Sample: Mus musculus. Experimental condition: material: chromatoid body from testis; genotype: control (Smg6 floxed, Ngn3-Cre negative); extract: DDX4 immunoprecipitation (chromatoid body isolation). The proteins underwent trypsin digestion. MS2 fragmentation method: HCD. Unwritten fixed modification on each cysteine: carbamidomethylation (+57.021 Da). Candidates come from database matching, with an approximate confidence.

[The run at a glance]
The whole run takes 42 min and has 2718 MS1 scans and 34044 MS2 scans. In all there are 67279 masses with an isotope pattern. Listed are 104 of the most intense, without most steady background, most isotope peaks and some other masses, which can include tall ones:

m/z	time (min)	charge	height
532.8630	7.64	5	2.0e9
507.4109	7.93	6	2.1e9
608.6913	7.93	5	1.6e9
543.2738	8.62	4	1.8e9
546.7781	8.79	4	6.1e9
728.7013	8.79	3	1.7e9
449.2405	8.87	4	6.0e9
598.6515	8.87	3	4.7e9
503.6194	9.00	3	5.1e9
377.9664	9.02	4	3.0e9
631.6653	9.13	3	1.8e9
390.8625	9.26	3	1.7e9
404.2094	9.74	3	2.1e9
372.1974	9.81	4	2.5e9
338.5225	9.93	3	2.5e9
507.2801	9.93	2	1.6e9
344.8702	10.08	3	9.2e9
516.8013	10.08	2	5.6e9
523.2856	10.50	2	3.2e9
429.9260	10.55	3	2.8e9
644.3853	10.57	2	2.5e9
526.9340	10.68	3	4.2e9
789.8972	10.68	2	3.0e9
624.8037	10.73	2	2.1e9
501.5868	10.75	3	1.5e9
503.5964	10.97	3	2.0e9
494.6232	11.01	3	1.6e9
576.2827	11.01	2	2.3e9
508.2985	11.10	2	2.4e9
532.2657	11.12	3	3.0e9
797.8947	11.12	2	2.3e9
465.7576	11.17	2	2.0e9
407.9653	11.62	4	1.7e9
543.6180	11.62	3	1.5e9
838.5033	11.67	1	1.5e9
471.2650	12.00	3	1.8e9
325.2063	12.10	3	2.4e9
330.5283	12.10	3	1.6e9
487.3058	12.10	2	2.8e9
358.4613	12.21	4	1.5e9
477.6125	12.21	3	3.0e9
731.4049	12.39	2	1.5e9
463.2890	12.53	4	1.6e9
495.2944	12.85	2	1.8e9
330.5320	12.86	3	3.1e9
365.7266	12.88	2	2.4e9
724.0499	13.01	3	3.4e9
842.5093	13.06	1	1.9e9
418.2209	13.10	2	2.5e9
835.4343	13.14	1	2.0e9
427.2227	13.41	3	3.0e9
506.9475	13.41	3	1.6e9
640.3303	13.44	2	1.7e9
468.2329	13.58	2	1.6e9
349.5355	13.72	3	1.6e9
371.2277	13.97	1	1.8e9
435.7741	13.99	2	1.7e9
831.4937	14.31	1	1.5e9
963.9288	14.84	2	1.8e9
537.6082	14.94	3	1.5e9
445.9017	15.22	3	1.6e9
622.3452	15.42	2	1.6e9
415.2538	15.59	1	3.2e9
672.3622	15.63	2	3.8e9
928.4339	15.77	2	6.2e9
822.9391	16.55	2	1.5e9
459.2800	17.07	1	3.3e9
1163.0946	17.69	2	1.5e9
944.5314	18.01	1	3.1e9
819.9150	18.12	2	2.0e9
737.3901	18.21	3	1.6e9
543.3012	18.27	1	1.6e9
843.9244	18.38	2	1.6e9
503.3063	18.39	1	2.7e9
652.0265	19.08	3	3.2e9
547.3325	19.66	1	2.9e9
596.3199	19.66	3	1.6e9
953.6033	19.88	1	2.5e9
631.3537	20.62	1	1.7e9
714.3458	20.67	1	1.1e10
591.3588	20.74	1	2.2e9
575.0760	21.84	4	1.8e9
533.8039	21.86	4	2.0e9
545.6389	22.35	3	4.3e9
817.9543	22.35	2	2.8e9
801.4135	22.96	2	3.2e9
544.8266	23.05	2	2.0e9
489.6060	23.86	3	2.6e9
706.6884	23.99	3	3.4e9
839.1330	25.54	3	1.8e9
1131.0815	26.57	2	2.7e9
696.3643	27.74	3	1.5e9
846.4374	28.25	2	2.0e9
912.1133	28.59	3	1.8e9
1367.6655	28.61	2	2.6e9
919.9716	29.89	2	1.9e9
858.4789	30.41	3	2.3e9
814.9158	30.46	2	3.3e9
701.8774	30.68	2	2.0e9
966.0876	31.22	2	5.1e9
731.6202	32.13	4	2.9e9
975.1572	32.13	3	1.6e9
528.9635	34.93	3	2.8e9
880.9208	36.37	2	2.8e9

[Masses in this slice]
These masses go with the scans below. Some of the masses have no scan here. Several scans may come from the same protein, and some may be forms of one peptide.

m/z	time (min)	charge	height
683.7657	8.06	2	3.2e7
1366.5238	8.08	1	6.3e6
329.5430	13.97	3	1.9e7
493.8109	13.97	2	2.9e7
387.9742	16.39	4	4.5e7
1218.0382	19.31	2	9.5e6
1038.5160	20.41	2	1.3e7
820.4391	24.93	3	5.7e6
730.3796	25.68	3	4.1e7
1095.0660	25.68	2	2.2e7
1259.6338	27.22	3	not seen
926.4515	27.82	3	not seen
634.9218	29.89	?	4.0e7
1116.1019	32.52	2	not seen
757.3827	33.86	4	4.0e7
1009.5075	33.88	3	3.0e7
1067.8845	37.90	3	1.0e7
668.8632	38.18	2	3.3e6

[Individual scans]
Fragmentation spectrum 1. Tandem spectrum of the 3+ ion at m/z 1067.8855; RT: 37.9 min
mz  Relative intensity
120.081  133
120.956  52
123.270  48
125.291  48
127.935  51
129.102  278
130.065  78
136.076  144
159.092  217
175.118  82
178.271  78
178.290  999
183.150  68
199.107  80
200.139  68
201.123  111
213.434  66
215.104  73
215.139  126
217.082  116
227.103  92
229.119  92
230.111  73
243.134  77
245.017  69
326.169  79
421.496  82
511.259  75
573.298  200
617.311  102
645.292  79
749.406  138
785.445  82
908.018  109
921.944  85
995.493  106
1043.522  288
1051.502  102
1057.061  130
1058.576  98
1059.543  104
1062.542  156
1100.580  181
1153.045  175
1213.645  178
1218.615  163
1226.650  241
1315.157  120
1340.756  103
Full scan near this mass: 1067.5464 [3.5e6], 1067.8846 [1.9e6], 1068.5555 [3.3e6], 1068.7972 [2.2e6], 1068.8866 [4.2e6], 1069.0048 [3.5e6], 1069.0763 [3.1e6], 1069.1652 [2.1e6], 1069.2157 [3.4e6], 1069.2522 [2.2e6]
Peak labels:
175.12  y1
573.30  y5
785.45  y7
1100.58  y10
749.41  y13^2
1057.06  y20^2
326.17  b3
1218.62  b10
1315.16  b24^2
230.11  y4-NH3^2
183.15  a2
120.08  imm(F)
136.08  imm(Y)
Leading candidate: IPDRPYSLFEGMAGAVHFLSDILVPETAR
Probability correct: 0.90
From: LanC-like protein 2 (Lancl2, Q9JJK2)

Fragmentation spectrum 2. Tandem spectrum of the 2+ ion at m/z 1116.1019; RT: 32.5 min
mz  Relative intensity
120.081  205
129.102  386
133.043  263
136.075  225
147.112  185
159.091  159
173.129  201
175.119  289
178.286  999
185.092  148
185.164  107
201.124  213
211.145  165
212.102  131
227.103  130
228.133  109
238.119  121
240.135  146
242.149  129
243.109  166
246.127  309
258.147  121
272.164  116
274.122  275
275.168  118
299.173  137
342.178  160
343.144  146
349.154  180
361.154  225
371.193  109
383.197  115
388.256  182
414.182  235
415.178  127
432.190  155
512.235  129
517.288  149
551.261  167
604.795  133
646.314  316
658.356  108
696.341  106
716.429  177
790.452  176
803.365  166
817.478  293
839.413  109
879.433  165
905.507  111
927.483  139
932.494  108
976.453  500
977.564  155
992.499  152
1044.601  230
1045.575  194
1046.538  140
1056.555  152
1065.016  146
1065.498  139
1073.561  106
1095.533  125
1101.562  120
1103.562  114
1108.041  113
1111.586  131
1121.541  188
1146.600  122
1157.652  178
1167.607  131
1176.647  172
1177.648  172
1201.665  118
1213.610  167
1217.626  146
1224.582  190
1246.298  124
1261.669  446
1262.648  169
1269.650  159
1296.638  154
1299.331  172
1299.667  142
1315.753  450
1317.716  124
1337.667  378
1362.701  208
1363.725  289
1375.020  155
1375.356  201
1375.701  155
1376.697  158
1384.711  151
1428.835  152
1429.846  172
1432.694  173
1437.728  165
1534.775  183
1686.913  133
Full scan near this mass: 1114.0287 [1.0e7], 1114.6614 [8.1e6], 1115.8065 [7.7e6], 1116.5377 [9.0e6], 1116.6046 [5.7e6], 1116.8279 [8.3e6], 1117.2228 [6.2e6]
Peak labels:
147.11  y1
275.17  y2
388.26  y3
716.43  y6
817.48  y7
1044.60  y9
1315.75  y12
1428.84  y13
1686.91  y15
274.12  b2
361.15  b3
432.19  b4
803.37  b7
129.10  y1-H2O
258.15  y2-NH3
343.14  b3-H2O
414.18  b4-H2O
133.04  a1
246.13  a2
1429.85  y13 13C
Leading candidate: CLSALEELGTLQVTSQILQK
Probability correct: 0.99
From: Hepatoma-derived growth factor-related protein 2 (Hdgfl2, Q3UMU9)

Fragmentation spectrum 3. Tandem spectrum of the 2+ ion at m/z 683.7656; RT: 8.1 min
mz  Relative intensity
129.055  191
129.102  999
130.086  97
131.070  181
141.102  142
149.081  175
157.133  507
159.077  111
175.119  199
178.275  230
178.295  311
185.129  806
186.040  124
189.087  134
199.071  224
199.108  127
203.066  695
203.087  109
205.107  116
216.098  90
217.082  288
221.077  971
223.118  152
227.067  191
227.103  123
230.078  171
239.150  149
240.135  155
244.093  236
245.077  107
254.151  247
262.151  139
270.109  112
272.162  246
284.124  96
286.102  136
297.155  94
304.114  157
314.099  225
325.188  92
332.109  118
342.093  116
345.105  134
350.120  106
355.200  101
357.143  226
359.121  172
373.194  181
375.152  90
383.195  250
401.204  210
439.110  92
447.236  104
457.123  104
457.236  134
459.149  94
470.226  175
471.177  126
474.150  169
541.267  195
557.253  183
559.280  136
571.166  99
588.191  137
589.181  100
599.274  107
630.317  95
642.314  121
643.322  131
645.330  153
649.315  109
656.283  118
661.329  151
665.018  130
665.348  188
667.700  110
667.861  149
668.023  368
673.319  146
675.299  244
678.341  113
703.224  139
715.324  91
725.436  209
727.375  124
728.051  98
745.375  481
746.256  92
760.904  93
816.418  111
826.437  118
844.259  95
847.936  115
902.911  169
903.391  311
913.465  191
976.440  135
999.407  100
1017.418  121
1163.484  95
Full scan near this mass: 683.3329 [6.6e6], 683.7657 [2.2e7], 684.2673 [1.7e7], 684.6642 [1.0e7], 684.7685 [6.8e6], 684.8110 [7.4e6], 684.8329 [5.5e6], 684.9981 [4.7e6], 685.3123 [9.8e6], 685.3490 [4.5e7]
Peak labels:
221.08  y2
350.12  y3
185.13  b2
272.16  b3
401.20  b4
559.28  b6
673.32  b7
1017.42  b10
203.07  y2-H2O
332.11  y3-H2O
254.15  b3-H2O
383.20  b4-H2O
470.23  b5-H2O
541.27  b6-H2O
656.28  b7-NH3
999.41  b10-H2O
157.13  a2
286.10  int(SES-H2O)
304.11  int(SES)
345.11  int(NDD)
359.12  int(DNE)
375.15  int(ASES)
459.15  int(NDDN)
474.15  int(DDNE)
Leading candidate: LASESANDDNEDS
Probability correct: 0.99
From: Hepatoma-derived growth factor-related protein 2 (Hdgfl2, Q3UMU9)

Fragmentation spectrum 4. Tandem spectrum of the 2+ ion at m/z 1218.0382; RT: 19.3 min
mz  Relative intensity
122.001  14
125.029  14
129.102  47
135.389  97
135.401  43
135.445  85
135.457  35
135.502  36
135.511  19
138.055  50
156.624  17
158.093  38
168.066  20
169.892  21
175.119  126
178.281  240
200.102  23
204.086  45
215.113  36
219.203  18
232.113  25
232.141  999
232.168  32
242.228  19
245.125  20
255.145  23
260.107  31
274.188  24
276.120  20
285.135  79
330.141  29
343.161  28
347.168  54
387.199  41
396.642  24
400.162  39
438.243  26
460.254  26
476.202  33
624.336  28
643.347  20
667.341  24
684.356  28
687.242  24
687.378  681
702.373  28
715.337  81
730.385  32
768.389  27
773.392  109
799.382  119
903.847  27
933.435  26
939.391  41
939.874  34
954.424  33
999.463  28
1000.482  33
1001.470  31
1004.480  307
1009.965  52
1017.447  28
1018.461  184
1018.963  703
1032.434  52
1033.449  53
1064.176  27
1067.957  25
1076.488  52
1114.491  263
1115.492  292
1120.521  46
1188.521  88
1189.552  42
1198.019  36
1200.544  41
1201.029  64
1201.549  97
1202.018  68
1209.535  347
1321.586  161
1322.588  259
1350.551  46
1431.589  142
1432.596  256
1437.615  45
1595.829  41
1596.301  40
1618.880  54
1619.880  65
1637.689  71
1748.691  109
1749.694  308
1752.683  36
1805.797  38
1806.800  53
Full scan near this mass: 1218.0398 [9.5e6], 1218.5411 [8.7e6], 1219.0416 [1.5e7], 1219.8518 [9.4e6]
Peak labels:
175.12  y1
232.14  y2
347.17  y3
460.25  y4
687.38  y7
933.44  y9
1004.48  y10
1321.59  y13
954.42  y18^2
1018.46  y19^2
285.14  b2
400.16  b3
684.36  b5
799.38  b6
999.46  b8
1114.49  b9
1431.59  b12
1748.69  b15
158.09  y1-NH3
215.11  y2-NH3
330.14  y3-NH3
1209.54  precursor-NH3^2
343.16  int(DGAV)
1115.49  b9 13C
1322.59  y13 13C
Leading candidate: FHDKRDAEDAMDAMDGAVLDGR
Probability correct: 0.99
From: Serine/arginine-rich splicing factor 2 (Srsf2, Q62093)

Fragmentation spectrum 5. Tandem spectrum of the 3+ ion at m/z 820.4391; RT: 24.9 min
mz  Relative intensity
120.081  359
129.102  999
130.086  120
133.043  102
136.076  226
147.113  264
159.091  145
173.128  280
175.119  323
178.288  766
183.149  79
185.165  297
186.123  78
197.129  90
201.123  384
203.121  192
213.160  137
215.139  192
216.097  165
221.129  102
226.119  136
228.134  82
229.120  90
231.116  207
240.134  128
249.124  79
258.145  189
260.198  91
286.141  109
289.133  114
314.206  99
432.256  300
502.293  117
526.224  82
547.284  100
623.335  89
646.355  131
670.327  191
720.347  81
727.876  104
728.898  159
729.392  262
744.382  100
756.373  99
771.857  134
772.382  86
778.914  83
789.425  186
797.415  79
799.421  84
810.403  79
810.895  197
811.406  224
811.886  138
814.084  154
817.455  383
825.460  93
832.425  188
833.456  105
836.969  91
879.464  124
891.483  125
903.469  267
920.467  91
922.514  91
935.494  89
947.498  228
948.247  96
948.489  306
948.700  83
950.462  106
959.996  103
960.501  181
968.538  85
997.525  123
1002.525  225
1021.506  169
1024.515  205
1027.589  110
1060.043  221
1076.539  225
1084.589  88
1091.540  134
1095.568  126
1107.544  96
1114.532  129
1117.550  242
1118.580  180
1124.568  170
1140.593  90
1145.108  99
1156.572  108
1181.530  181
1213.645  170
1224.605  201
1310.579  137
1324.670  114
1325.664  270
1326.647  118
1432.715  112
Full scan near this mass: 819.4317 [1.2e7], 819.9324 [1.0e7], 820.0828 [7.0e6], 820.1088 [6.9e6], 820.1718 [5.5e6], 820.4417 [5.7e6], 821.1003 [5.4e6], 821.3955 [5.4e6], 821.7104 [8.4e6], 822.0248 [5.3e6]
Peak labels:
175.12  y1
432.26  y4
547.28  y5
646.36  y6
832.43  y7
903.47  y8
1002.53  y9
1117.55  y10
623.34  y11^2
817.46  b7
1027.59  b9
1213.65  b11
728.90  b13^2
920.47  y17-H2O^2
947.50  b17-H2O^2
240.13  int(GIS-H2O)
258.15  int(GIS)
286.14  int(DVA)
120.08  imm(F)
159.09  imm(W)
Leading candidate: LRAFLSEPIGEKDVAWVDGISR isolated at M+1
Probability correct: 0.99
From: Barrier-to-autointegration factor-like protein (Banf2, Q8BVR0)

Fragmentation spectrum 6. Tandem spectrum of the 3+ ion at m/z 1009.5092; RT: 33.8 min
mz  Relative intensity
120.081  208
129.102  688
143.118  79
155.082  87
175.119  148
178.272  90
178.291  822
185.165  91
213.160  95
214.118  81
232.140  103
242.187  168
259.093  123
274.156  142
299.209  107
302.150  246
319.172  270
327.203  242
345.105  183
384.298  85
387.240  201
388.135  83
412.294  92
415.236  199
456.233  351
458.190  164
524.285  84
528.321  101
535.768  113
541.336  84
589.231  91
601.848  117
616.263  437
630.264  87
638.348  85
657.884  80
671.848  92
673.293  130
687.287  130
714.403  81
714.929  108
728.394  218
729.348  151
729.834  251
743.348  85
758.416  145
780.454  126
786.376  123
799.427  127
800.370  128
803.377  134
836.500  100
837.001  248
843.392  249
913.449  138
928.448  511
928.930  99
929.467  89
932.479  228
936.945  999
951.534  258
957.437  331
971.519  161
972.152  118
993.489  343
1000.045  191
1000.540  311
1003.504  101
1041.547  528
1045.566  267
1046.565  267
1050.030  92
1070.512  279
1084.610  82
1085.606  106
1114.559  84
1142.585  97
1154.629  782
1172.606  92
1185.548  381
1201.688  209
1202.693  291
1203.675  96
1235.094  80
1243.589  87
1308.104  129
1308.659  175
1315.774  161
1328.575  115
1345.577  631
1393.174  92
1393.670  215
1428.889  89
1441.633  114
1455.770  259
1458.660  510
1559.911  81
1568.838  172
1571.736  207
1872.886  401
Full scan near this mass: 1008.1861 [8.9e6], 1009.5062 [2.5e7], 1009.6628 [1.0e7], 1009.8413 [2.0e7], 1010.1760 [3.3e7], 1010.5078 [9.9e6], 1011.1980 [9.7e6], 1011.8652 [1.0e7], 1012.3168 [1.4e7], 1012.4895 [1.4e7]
Peak labels:
175.12  y1
232.14  y2
319.17  y3
456.23  y4
616.26  y5
729.35  y6
843.39  y7
957.44  y8
1070.51  y9
535.77  y9^2
1185.55  y10
1345.58  y11
673.29  y11^2
1458.66  y12
729.83  y12^2
1571.74  y13
786.38  y13^2
1872.89  y16
936.95  y16^2
993.49  y17^2
1050.03  y18^2
1114.56  y19^2
1243.59  y21^2
1308.10  y22^2
1393.17  y24^2
242.19  b2
299.21  b3
412.29  b4
541.34  b5
799.43  b7
1041.55  b9
1154.63  b10
1455.77  b13
728.39  b13^2
1568.84  b14
302.15  y3-NH3
1441.63  y12-NH3
1235.09  y21-NH3^2
384.30  a4
1003.50  precursor-H2O^3
155.08  int(PG)
259.09  int(EE)
388.14  int(EEE)
415.24  int(LPGF)
528.32  int(PGFIL)
120.08  imm(F)
1393.67  y24^2 13C
Leading candidate: LKGIEEEEILPGFILCDLNNLCHSGR
Probability correct: 0.99
From: Eukaryotic peptide chain release factor GTP-binding subunit ERF3A (Gspt1, Q8R050)

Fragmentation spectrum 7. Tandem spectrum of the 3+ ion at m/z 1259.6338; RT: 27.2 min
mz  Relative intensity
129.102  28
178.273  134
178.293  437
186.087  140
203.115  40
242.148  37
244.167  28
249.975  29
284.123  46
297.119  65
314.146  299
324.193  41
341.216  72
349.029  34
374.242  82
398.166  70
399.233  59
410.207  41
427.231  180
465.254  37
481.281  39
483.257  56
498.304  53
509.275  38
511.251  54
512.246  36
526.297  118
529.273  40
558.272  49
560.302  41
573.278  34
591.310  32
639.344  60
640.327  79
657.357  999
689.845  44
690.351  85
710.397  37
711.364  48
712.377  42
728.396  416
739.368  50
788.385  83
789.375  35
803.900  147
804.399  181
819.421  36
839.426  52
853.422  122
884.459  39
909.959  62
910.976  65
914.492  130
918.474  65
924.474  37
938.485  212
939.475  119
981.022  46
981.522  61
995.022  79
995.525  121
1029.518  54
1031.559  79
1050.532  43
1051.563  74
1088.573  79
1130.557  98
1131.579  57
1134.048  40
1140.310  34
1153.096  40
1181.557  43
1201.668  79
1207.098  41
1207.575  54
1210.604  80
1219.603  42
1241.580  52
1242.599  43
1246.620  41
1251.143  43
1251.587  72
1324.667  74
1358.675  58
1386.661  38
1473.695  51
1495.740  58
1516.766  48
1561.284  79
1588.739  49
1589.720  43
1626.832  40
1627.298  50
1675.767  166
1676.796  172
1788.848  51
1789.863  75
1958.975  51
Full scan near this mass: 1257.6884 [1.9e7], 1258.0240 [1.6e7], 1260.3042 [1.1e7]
Peak labels:
374.24  y3
560.30  y5
657.36  y6
728.40  y7
914.49  y9
1029.52  y10
1130.56  y11
1358.68  y13
1473.70  y14
1588.74  y15
1675.77  y16
1788.85  y17
1958.98  y19
186.09  b2
314.15  b3
427.23  b4
526.30  b5
788.39  b7
689.85  b12^2
739.37  b13^2
803.90  b14^2
853.42  b15^2
909.96  b16^2
938.49  b17^2
995.02  b18^2
1051.56  b19^2
129.10  y1-H2O
639.34  y6-H2O
640.33  y6-NH3
710.40  y7-H2O
711.36  y7-NH3
1241.58  y12-H2O
1242.60  y12-NH3
297.12  b3-NH3
410.21  b4-NH3
509.28  b5-NH3
1246.62  b11-H2O
1251.14  b23-NH3^2
1516.77  b28-NH3^2
399.23  a4
498.30  a5
242.15  int(QL)
284.12  int(PGE)
341.22  int(QLV)
398.17  int(PGEN)
511.25  int(PGENL)
804.40  b14^2 13C
995.53  b18^2 13C
1789.86  y17 13C
Leading candidate: GQQLVMMPNKHNVEVLGILSDDVETDSVAPGENLK
Probability correct: 0.99
From: Eukaryotic peptide chain release factor GTP-binding subunit ERF3A (Gspt1, Q8R050)

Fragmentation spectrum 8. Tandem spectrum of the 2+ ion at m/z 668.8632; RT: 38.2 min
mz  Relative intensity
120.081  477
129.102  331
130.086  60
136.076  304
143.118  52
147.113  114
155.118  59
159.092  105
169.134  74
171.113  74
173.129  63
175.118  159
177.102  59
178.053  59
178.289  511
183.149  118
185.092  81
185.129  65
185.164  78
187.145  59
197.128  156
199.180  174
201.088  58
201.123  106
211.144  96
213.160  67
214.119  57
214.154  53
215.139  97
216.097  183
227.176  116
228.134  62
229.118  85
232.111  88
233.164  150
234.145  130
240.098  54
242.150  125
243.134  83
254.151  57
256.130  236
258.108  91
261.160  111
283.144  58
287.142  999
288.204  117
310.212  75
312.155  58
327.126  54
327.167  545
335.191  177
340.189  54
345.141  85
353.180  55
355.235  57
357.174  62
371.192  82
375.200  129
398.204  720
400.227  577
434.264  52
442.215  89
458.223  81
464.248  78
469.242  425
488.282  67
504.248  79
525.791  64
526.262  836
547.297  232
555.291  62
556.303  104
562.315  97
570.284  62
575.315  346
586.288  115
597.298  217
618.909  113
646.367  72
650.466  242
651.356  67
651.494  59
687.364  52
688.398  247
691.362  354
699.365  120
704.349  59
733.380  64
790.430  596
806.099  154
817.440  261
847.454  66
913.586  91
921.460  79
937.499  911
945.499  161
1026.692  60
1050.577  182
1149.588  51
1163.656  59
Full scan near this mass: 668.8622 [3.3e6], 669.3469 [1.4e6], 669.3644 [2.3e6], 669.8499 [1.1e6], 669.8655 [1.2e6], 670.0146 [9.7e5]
Peak labels:
147.11  y1
234.15  y2
335.19  y3
434.26  y4
562.32  y5
691.36  y6
790.43  y7
937.50  y8
1050.58  y9
525.79  y9^2
1163.66  y10
287.14  b2
400.23  b3
547.30  b4
646.37  b5
129.10  y1-H2O
130.09  y1-NH3
357.17  int(VEQ)
458.22  int(EQVT)
504.25  int(FVEQ)
120.08  imm(F)
Leading candidate: [+42.0106]-MLLFVEQVTSK
Probability correct: 0.99
From: La ribonucleoprotein 4 (Larp4, A0A2R8W6Y5)

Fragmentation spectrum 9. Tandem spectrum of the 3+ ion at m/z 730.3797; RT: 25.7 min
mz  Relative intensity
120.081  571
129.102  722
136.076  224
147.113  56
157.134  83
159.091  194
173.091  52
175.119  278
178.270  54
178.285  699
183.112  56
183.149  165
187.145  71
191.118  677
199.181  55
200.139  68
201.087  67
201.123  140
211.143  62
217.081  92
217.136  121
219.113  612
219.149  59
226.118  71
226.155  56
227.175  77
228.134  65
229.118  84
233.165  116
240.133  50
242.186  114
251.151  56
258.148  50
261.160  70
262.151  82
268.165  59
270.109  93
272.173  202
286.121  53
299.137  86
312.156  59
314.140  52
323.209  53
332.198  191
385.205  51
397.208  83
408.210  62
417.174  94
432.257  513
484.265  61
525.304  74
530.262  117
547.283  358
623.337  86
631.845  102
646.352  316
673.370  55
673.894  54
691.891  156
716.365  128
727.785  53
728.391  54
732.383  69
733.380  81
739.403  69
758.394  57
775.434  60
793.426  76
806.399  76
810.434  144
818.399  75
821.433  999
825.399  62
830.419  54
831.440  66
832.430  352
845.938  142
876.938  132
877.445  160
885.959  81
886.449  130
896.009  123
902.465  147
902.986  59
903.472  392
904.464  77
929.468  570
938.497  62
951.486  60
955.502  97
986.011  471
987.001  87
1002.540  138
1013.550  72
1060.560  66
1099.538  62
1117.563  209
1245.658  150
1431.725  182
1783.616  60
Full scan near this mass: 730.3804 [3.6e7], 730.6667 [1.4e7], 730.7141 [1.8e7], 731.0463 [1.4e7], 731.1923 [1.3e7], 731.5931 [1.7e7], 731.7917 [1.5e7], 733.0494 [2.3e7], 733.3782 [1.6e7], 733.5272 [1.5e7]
Peak labels:
175.12  y1
262.15  y2
432.26  y4
547.28  y5
646.35  y6
832.43  y7
903.47  y8
1002.54  y9
1117.56  y10
1245.66  y11
623.34  y11^2
1431.73  y13
716.37  y13^2
821.43  y15^2
885.96  y16^2
929.47  y17^2
986.01  y18^2
219.11  b2
332.20  b3
408.21  y7-NH3^2
886.45  y8-NH3
877.45  y16-NH3^2
530.26  b5-H2O
191.12  a2
183.11  int(LS-H2O)
183.15  int(PI-CO)
201.12  int(LS)
211.14  int(PI)
217.08  int(SE)
233.17  int(FL-CO)
261.16  int(FL)
268.17  int(PIG)
385.21  int(VDGI)
397.21  int(EPIG)
525.30  int(PIGEK)
120.08  imm(F)
159.09  imm(W)
Leading candidate: AFLSEPIGEKDVAWVDGISR
Probability correct: 0.99
From: Barrier-to-autointegration factor-like protein (Banf2, Q8BVR0)

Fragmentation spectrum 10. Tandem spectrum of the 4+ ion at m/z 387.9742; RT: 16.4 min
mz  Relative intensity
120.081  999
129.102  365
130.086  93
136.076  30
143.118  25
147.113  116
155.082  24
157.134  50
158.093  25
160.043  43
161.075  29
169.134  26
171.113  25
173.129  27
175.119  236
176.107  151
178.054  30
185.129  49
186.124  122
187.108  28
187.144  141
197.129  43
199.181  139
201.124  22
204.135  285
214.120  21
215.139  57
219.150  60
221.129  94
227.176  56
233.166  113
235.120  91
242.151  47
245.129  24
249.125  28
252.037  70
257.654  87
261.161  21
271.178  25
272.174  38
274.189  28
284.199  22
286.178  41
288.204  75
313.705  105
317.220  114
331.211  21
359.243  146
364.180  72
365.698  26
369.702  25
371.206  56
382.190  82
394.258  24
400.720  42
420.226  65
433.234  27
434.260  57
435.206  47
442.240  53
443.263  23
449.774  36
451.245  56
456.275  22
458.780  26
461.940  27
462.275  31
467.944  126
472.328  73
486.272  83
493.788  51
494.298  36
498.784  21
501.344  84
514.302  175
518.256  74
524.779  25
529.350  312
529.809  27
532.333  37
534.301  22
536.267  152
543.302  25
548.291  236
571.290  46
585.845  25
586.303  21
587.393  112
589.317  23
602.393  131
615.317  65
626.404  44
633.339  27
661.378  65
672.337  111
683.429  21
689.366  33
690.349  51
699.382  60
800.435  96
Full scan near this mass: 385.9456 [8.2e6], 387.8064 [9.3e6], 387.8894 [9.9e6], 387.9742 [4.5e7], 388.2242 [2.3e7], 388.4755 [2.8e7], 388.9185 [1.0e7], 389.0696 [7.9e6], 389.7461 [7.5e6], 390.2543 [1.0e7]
Peak labels:
147.11  y1
204.14  y2
317.22  y3
501.34  y5
602.39  y6
394.26  y8^2
458.78  y9^2
434.26  y12^3
467.94  y13^3
249.13  b2
633.34  b5
524.78  b9^2
129.10  y1-H2O
130.09  y1-NH3
186.12  y2-H2O
187.11  y2-NH3
449.77  y9-H2O^2
221.13  a2
242.15  int(AIG)
286.18  int(TIA)
486.27  int(TLRD)
120.08  imm(F)
Leading candidate: FTLRDEGKTIAIGK
Probability correct: 0.99
From: Eukaryotic peptide chain release factor GTP-binding subunit ERF3A (Gspt1, Q8R050) (or a close relative)

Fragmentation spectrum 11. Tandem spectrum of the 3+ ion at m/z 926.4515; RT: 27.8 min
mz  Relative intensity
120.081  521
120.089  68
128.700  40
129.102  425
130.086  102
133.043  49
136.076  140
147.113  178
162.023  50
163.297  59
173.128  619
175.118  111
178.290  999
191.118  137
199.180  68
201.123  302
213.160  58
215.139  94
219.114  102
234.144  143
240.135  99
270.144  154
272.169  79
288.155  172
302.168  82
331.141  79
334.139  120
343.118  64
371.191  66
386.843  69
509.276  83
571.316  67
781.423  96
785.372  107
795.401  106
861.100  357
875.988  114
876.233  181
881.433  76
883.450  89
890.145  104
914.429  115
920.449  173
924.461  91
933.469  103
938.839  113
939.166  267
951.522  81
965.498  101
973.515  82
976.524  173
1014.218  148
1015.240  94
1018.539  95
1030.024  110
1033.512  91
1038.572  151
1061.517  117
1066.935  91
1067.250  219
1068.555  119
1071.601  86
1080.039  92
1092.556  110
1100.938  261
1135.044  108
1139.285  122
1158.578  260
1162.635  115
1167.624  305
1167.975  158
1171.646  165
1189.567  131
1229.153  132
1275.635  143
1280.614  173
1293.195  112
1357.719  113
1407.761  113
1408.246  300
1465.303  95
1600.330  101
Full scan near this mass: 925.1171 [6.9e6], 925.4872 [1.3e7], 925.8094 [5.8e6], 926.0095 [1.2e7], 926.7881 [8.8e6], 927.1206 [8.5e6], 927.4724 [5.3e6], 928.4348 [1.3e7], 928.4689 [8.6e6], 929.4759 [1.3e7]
Peak labels:
147.11  y1
234.14  y2
509.28  y4
914.43  y7
1189.57  y9
219.11  b2
334.14  b3
1135.04  b19^2
129.10  y1-H2O
130.09  y1-NH3
1061.52  b18-H2O^2
191.12  a2
920.45  precursor-H2O^3
120.08  imm(F)
Leading candidate: FADEGTVVKREDIQQFFEEFQSK
Probability correct: 0.90
From: Putative E3 ubiquitin-protein ligase UBR7 (Ubr7, Q8BU04)

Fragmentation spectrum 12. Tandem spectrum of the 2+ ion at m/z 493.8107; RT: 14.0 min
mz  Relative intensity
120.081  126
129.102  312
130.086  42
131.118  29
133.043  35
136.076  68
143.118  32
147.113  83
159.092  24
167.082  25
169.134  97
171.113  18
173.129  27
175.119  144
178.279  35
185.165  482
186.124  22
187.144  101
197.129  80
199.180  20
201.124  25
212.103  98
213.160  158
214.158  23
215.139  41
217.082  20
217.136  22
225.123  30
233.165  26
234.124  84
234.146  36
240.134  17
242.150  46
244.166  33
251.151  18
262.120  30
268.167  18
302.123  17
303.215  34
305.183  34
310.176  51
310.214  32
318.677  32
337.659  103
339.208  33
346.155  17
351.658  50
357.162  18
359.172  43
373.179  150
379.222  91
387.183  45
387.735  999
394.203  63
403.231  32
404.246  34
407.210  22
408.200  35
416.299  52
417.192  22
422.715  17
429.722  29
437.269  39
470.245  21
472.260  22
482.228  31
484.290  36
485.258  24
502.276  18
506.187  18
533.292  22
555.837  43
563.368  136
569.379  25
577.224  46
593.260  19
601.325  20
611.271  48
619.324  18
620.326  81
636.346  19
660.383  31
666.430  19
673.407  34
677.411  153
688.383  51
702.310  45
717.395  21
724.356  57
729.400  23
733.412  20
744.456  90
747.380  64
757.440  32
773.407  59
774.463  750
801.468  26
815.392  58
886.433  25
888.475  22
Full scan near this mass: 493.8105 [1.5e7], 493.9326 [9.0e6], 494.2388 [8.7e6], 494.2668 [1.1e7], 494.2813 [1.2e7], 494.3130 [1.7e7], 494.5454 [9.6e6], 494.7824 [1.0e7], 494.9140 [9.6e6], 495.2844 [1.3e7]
Peak labels:
175.12  y1
303.22  y2
416.30  y3
563.37  y4
677.41  y5
339.21  y5^2
774.46  y6
387.74  y6^2
437.27  y7^2
213.16  b2
310.21  b3
660.38  y5-NH3
757.44  y6-NH3
379.22  y6-NH3^2
185.17  a2
169.13  int(VP-CO)
197.13  int(VP)
212.10  int(PN)
234.12  int(NF-CO)
262.12  int(NF)
359.17  int(PNF)
472.26  int(PNFI)
120.08  imm(F)
Leading candidate: IVPNFIKR
Probability correct: 0.99
From: LanC-like protein 2 (Lancl2, Q9JJK2)

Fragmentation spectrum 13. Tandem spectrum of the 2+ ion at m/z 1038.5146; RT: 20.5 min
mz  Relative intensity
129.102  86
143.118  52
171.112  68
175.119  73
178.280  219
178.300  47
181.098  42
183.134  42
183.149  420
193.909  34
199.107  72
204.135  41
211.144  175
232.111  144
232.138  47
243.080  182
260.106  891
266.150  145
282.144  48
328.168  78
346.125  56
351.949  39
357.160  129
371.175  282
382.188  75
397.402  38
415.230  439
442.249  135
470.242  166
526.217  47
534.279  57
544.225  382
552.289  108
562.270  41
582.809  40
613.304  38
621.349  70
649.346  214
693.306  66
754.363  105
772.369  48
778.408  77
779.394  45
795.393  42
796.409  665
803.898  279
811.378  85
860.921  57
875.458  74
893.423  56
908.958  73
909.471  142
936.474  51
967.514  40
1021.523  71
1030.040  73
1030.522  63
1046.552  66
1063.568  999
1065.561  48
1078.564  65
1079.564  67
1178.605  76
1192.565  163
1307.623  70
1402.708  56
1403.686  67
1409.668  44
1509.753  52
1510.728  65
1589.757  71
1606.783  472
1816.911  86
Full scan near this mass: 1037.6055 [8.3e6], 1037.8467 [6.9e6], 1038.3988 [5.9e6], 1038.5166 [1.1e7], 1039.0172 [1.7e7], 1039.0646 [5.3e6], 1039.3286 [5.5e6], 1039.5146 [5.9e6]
Peak labels:
204.14  y2
415.23  y4
552.29  y5
796.41  y7
1063.57  y10
1178.61  y11
1307.62  y12
1509.75  y14
1606.78  y15
803.90  y15^2
1816.91  y17
908.96  y17^2
260.11  b2
357.16  b3
470.24  b4
129.10  y1-H2O
779.39  y7-NH3
1046.55  y10-NH3
1589.76  y15-NH3
795.39  y15-NH3^2
232.11  a2
442.25  a4
143.12  int(GL-CO)
171.11  int(GL)
181.10  int(PT-H2O)
183.15  int(PL-CO)
199.11  int(PT)
211.14  int(PL)
346.13  int(TED)
371.18  int(CPL)
382.19  int(PFH)
544.23  int(PTTED)
649.35  int(PGLPFH)
Leading candidate: VCPLPTTEDPGLPFHPNGK
Probability correct: 0.99
From: LanC-like protein 2 (Lancl2, Q9JJK2)

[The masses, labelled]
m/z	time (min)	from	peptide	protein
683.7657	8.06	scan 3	LASESANDDNEDS	Hdgfl2
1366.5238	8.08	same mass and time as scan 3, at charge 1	LASESANDDNEDS	Hdgfl2
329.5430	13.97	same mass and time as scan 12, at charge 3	IVPNFIKR	Lancl2
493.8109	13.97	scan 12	IVPNFIKR	Lancl2
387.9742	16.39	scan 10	FTLRDEGKTIAIGK	Gspt1 (or a close relative)
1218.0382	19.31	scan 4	FHDKRDAEDAMDAMDGAVLDGR	Srsf2
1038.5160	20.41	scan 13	VCPLPTTEDPGLPFHPNGK	Lancl2
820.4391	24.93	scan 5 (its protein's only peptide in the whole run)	LRAFLSEPIGEKDVAWVDGISR isolated at M+1	Banf2 (rests on one peptide)
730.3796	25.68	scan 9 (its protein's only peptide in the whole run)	AFLSEPIGEKDVAWVDGISR	Banf2 (rests on one peptide)
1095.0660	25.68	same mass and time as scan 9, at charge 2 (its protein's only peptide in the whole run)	AFLSEPIGEKDVAWVDGISR	Banf2 (rests on one peptide)
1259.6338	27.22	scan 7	GQQLVMMPNKHNVEVLGILSDDVETDSVAPGENLK	Gspt1
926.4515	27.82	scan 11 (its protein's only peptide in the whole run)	FADEGTVVKREDIQQFFEEFQSK	Ubr7 (rests on one peptide)
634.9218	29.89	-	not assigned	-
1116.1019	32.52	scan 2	CLSALEELGTLQVTSQILQK	Hdgfl2
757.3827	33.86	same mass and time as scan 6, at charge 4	LKGIEEEEILPGFILCDLNNLCHSGR	Gspt1
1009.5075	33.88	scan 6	LKGIEEEEILPGFILCDLNNLCHSGR	Gspt1
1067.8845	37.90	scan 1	IPDRPYSLFEGMAGAVHFLSDILVPETAR	Lancl2
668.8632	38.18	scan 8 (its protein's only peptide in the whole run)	[+42.0106]-MLLFVEQVTSK	Larp4 (rests on one peptide)

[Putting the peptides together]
- Scans 1, 12 and 13: 3 peptides of LanC-like protein 2 (Lancl2, Q9JJK2). These scans cover residues 50-76 and 410-438 of its 450 residues.
- Scans 2 and 3: 2 peptides of Hepatoma-derived growth factor-related protein 2 (Hdgfl2, Q3UMU9). These scans cover residues 492-511 and 657-669 of its 669 residues.
- Scans 5 and 9: 2 peptides of Barrier-to-autointegration factor-like protein (Banf2, Q8BVR0). These scans cover residues 8-29 of its 90 residues.
- Scans 6, 7 and 10: 3 peptides of Eukaryotic peptide chain release factor GTP-binding subunit ERF3A (Gspt1, Q8R050). These scans cover residues 466-500, 503-528 and 614-627 of its 636 residues. 1 of the peptides could also come from a close relative.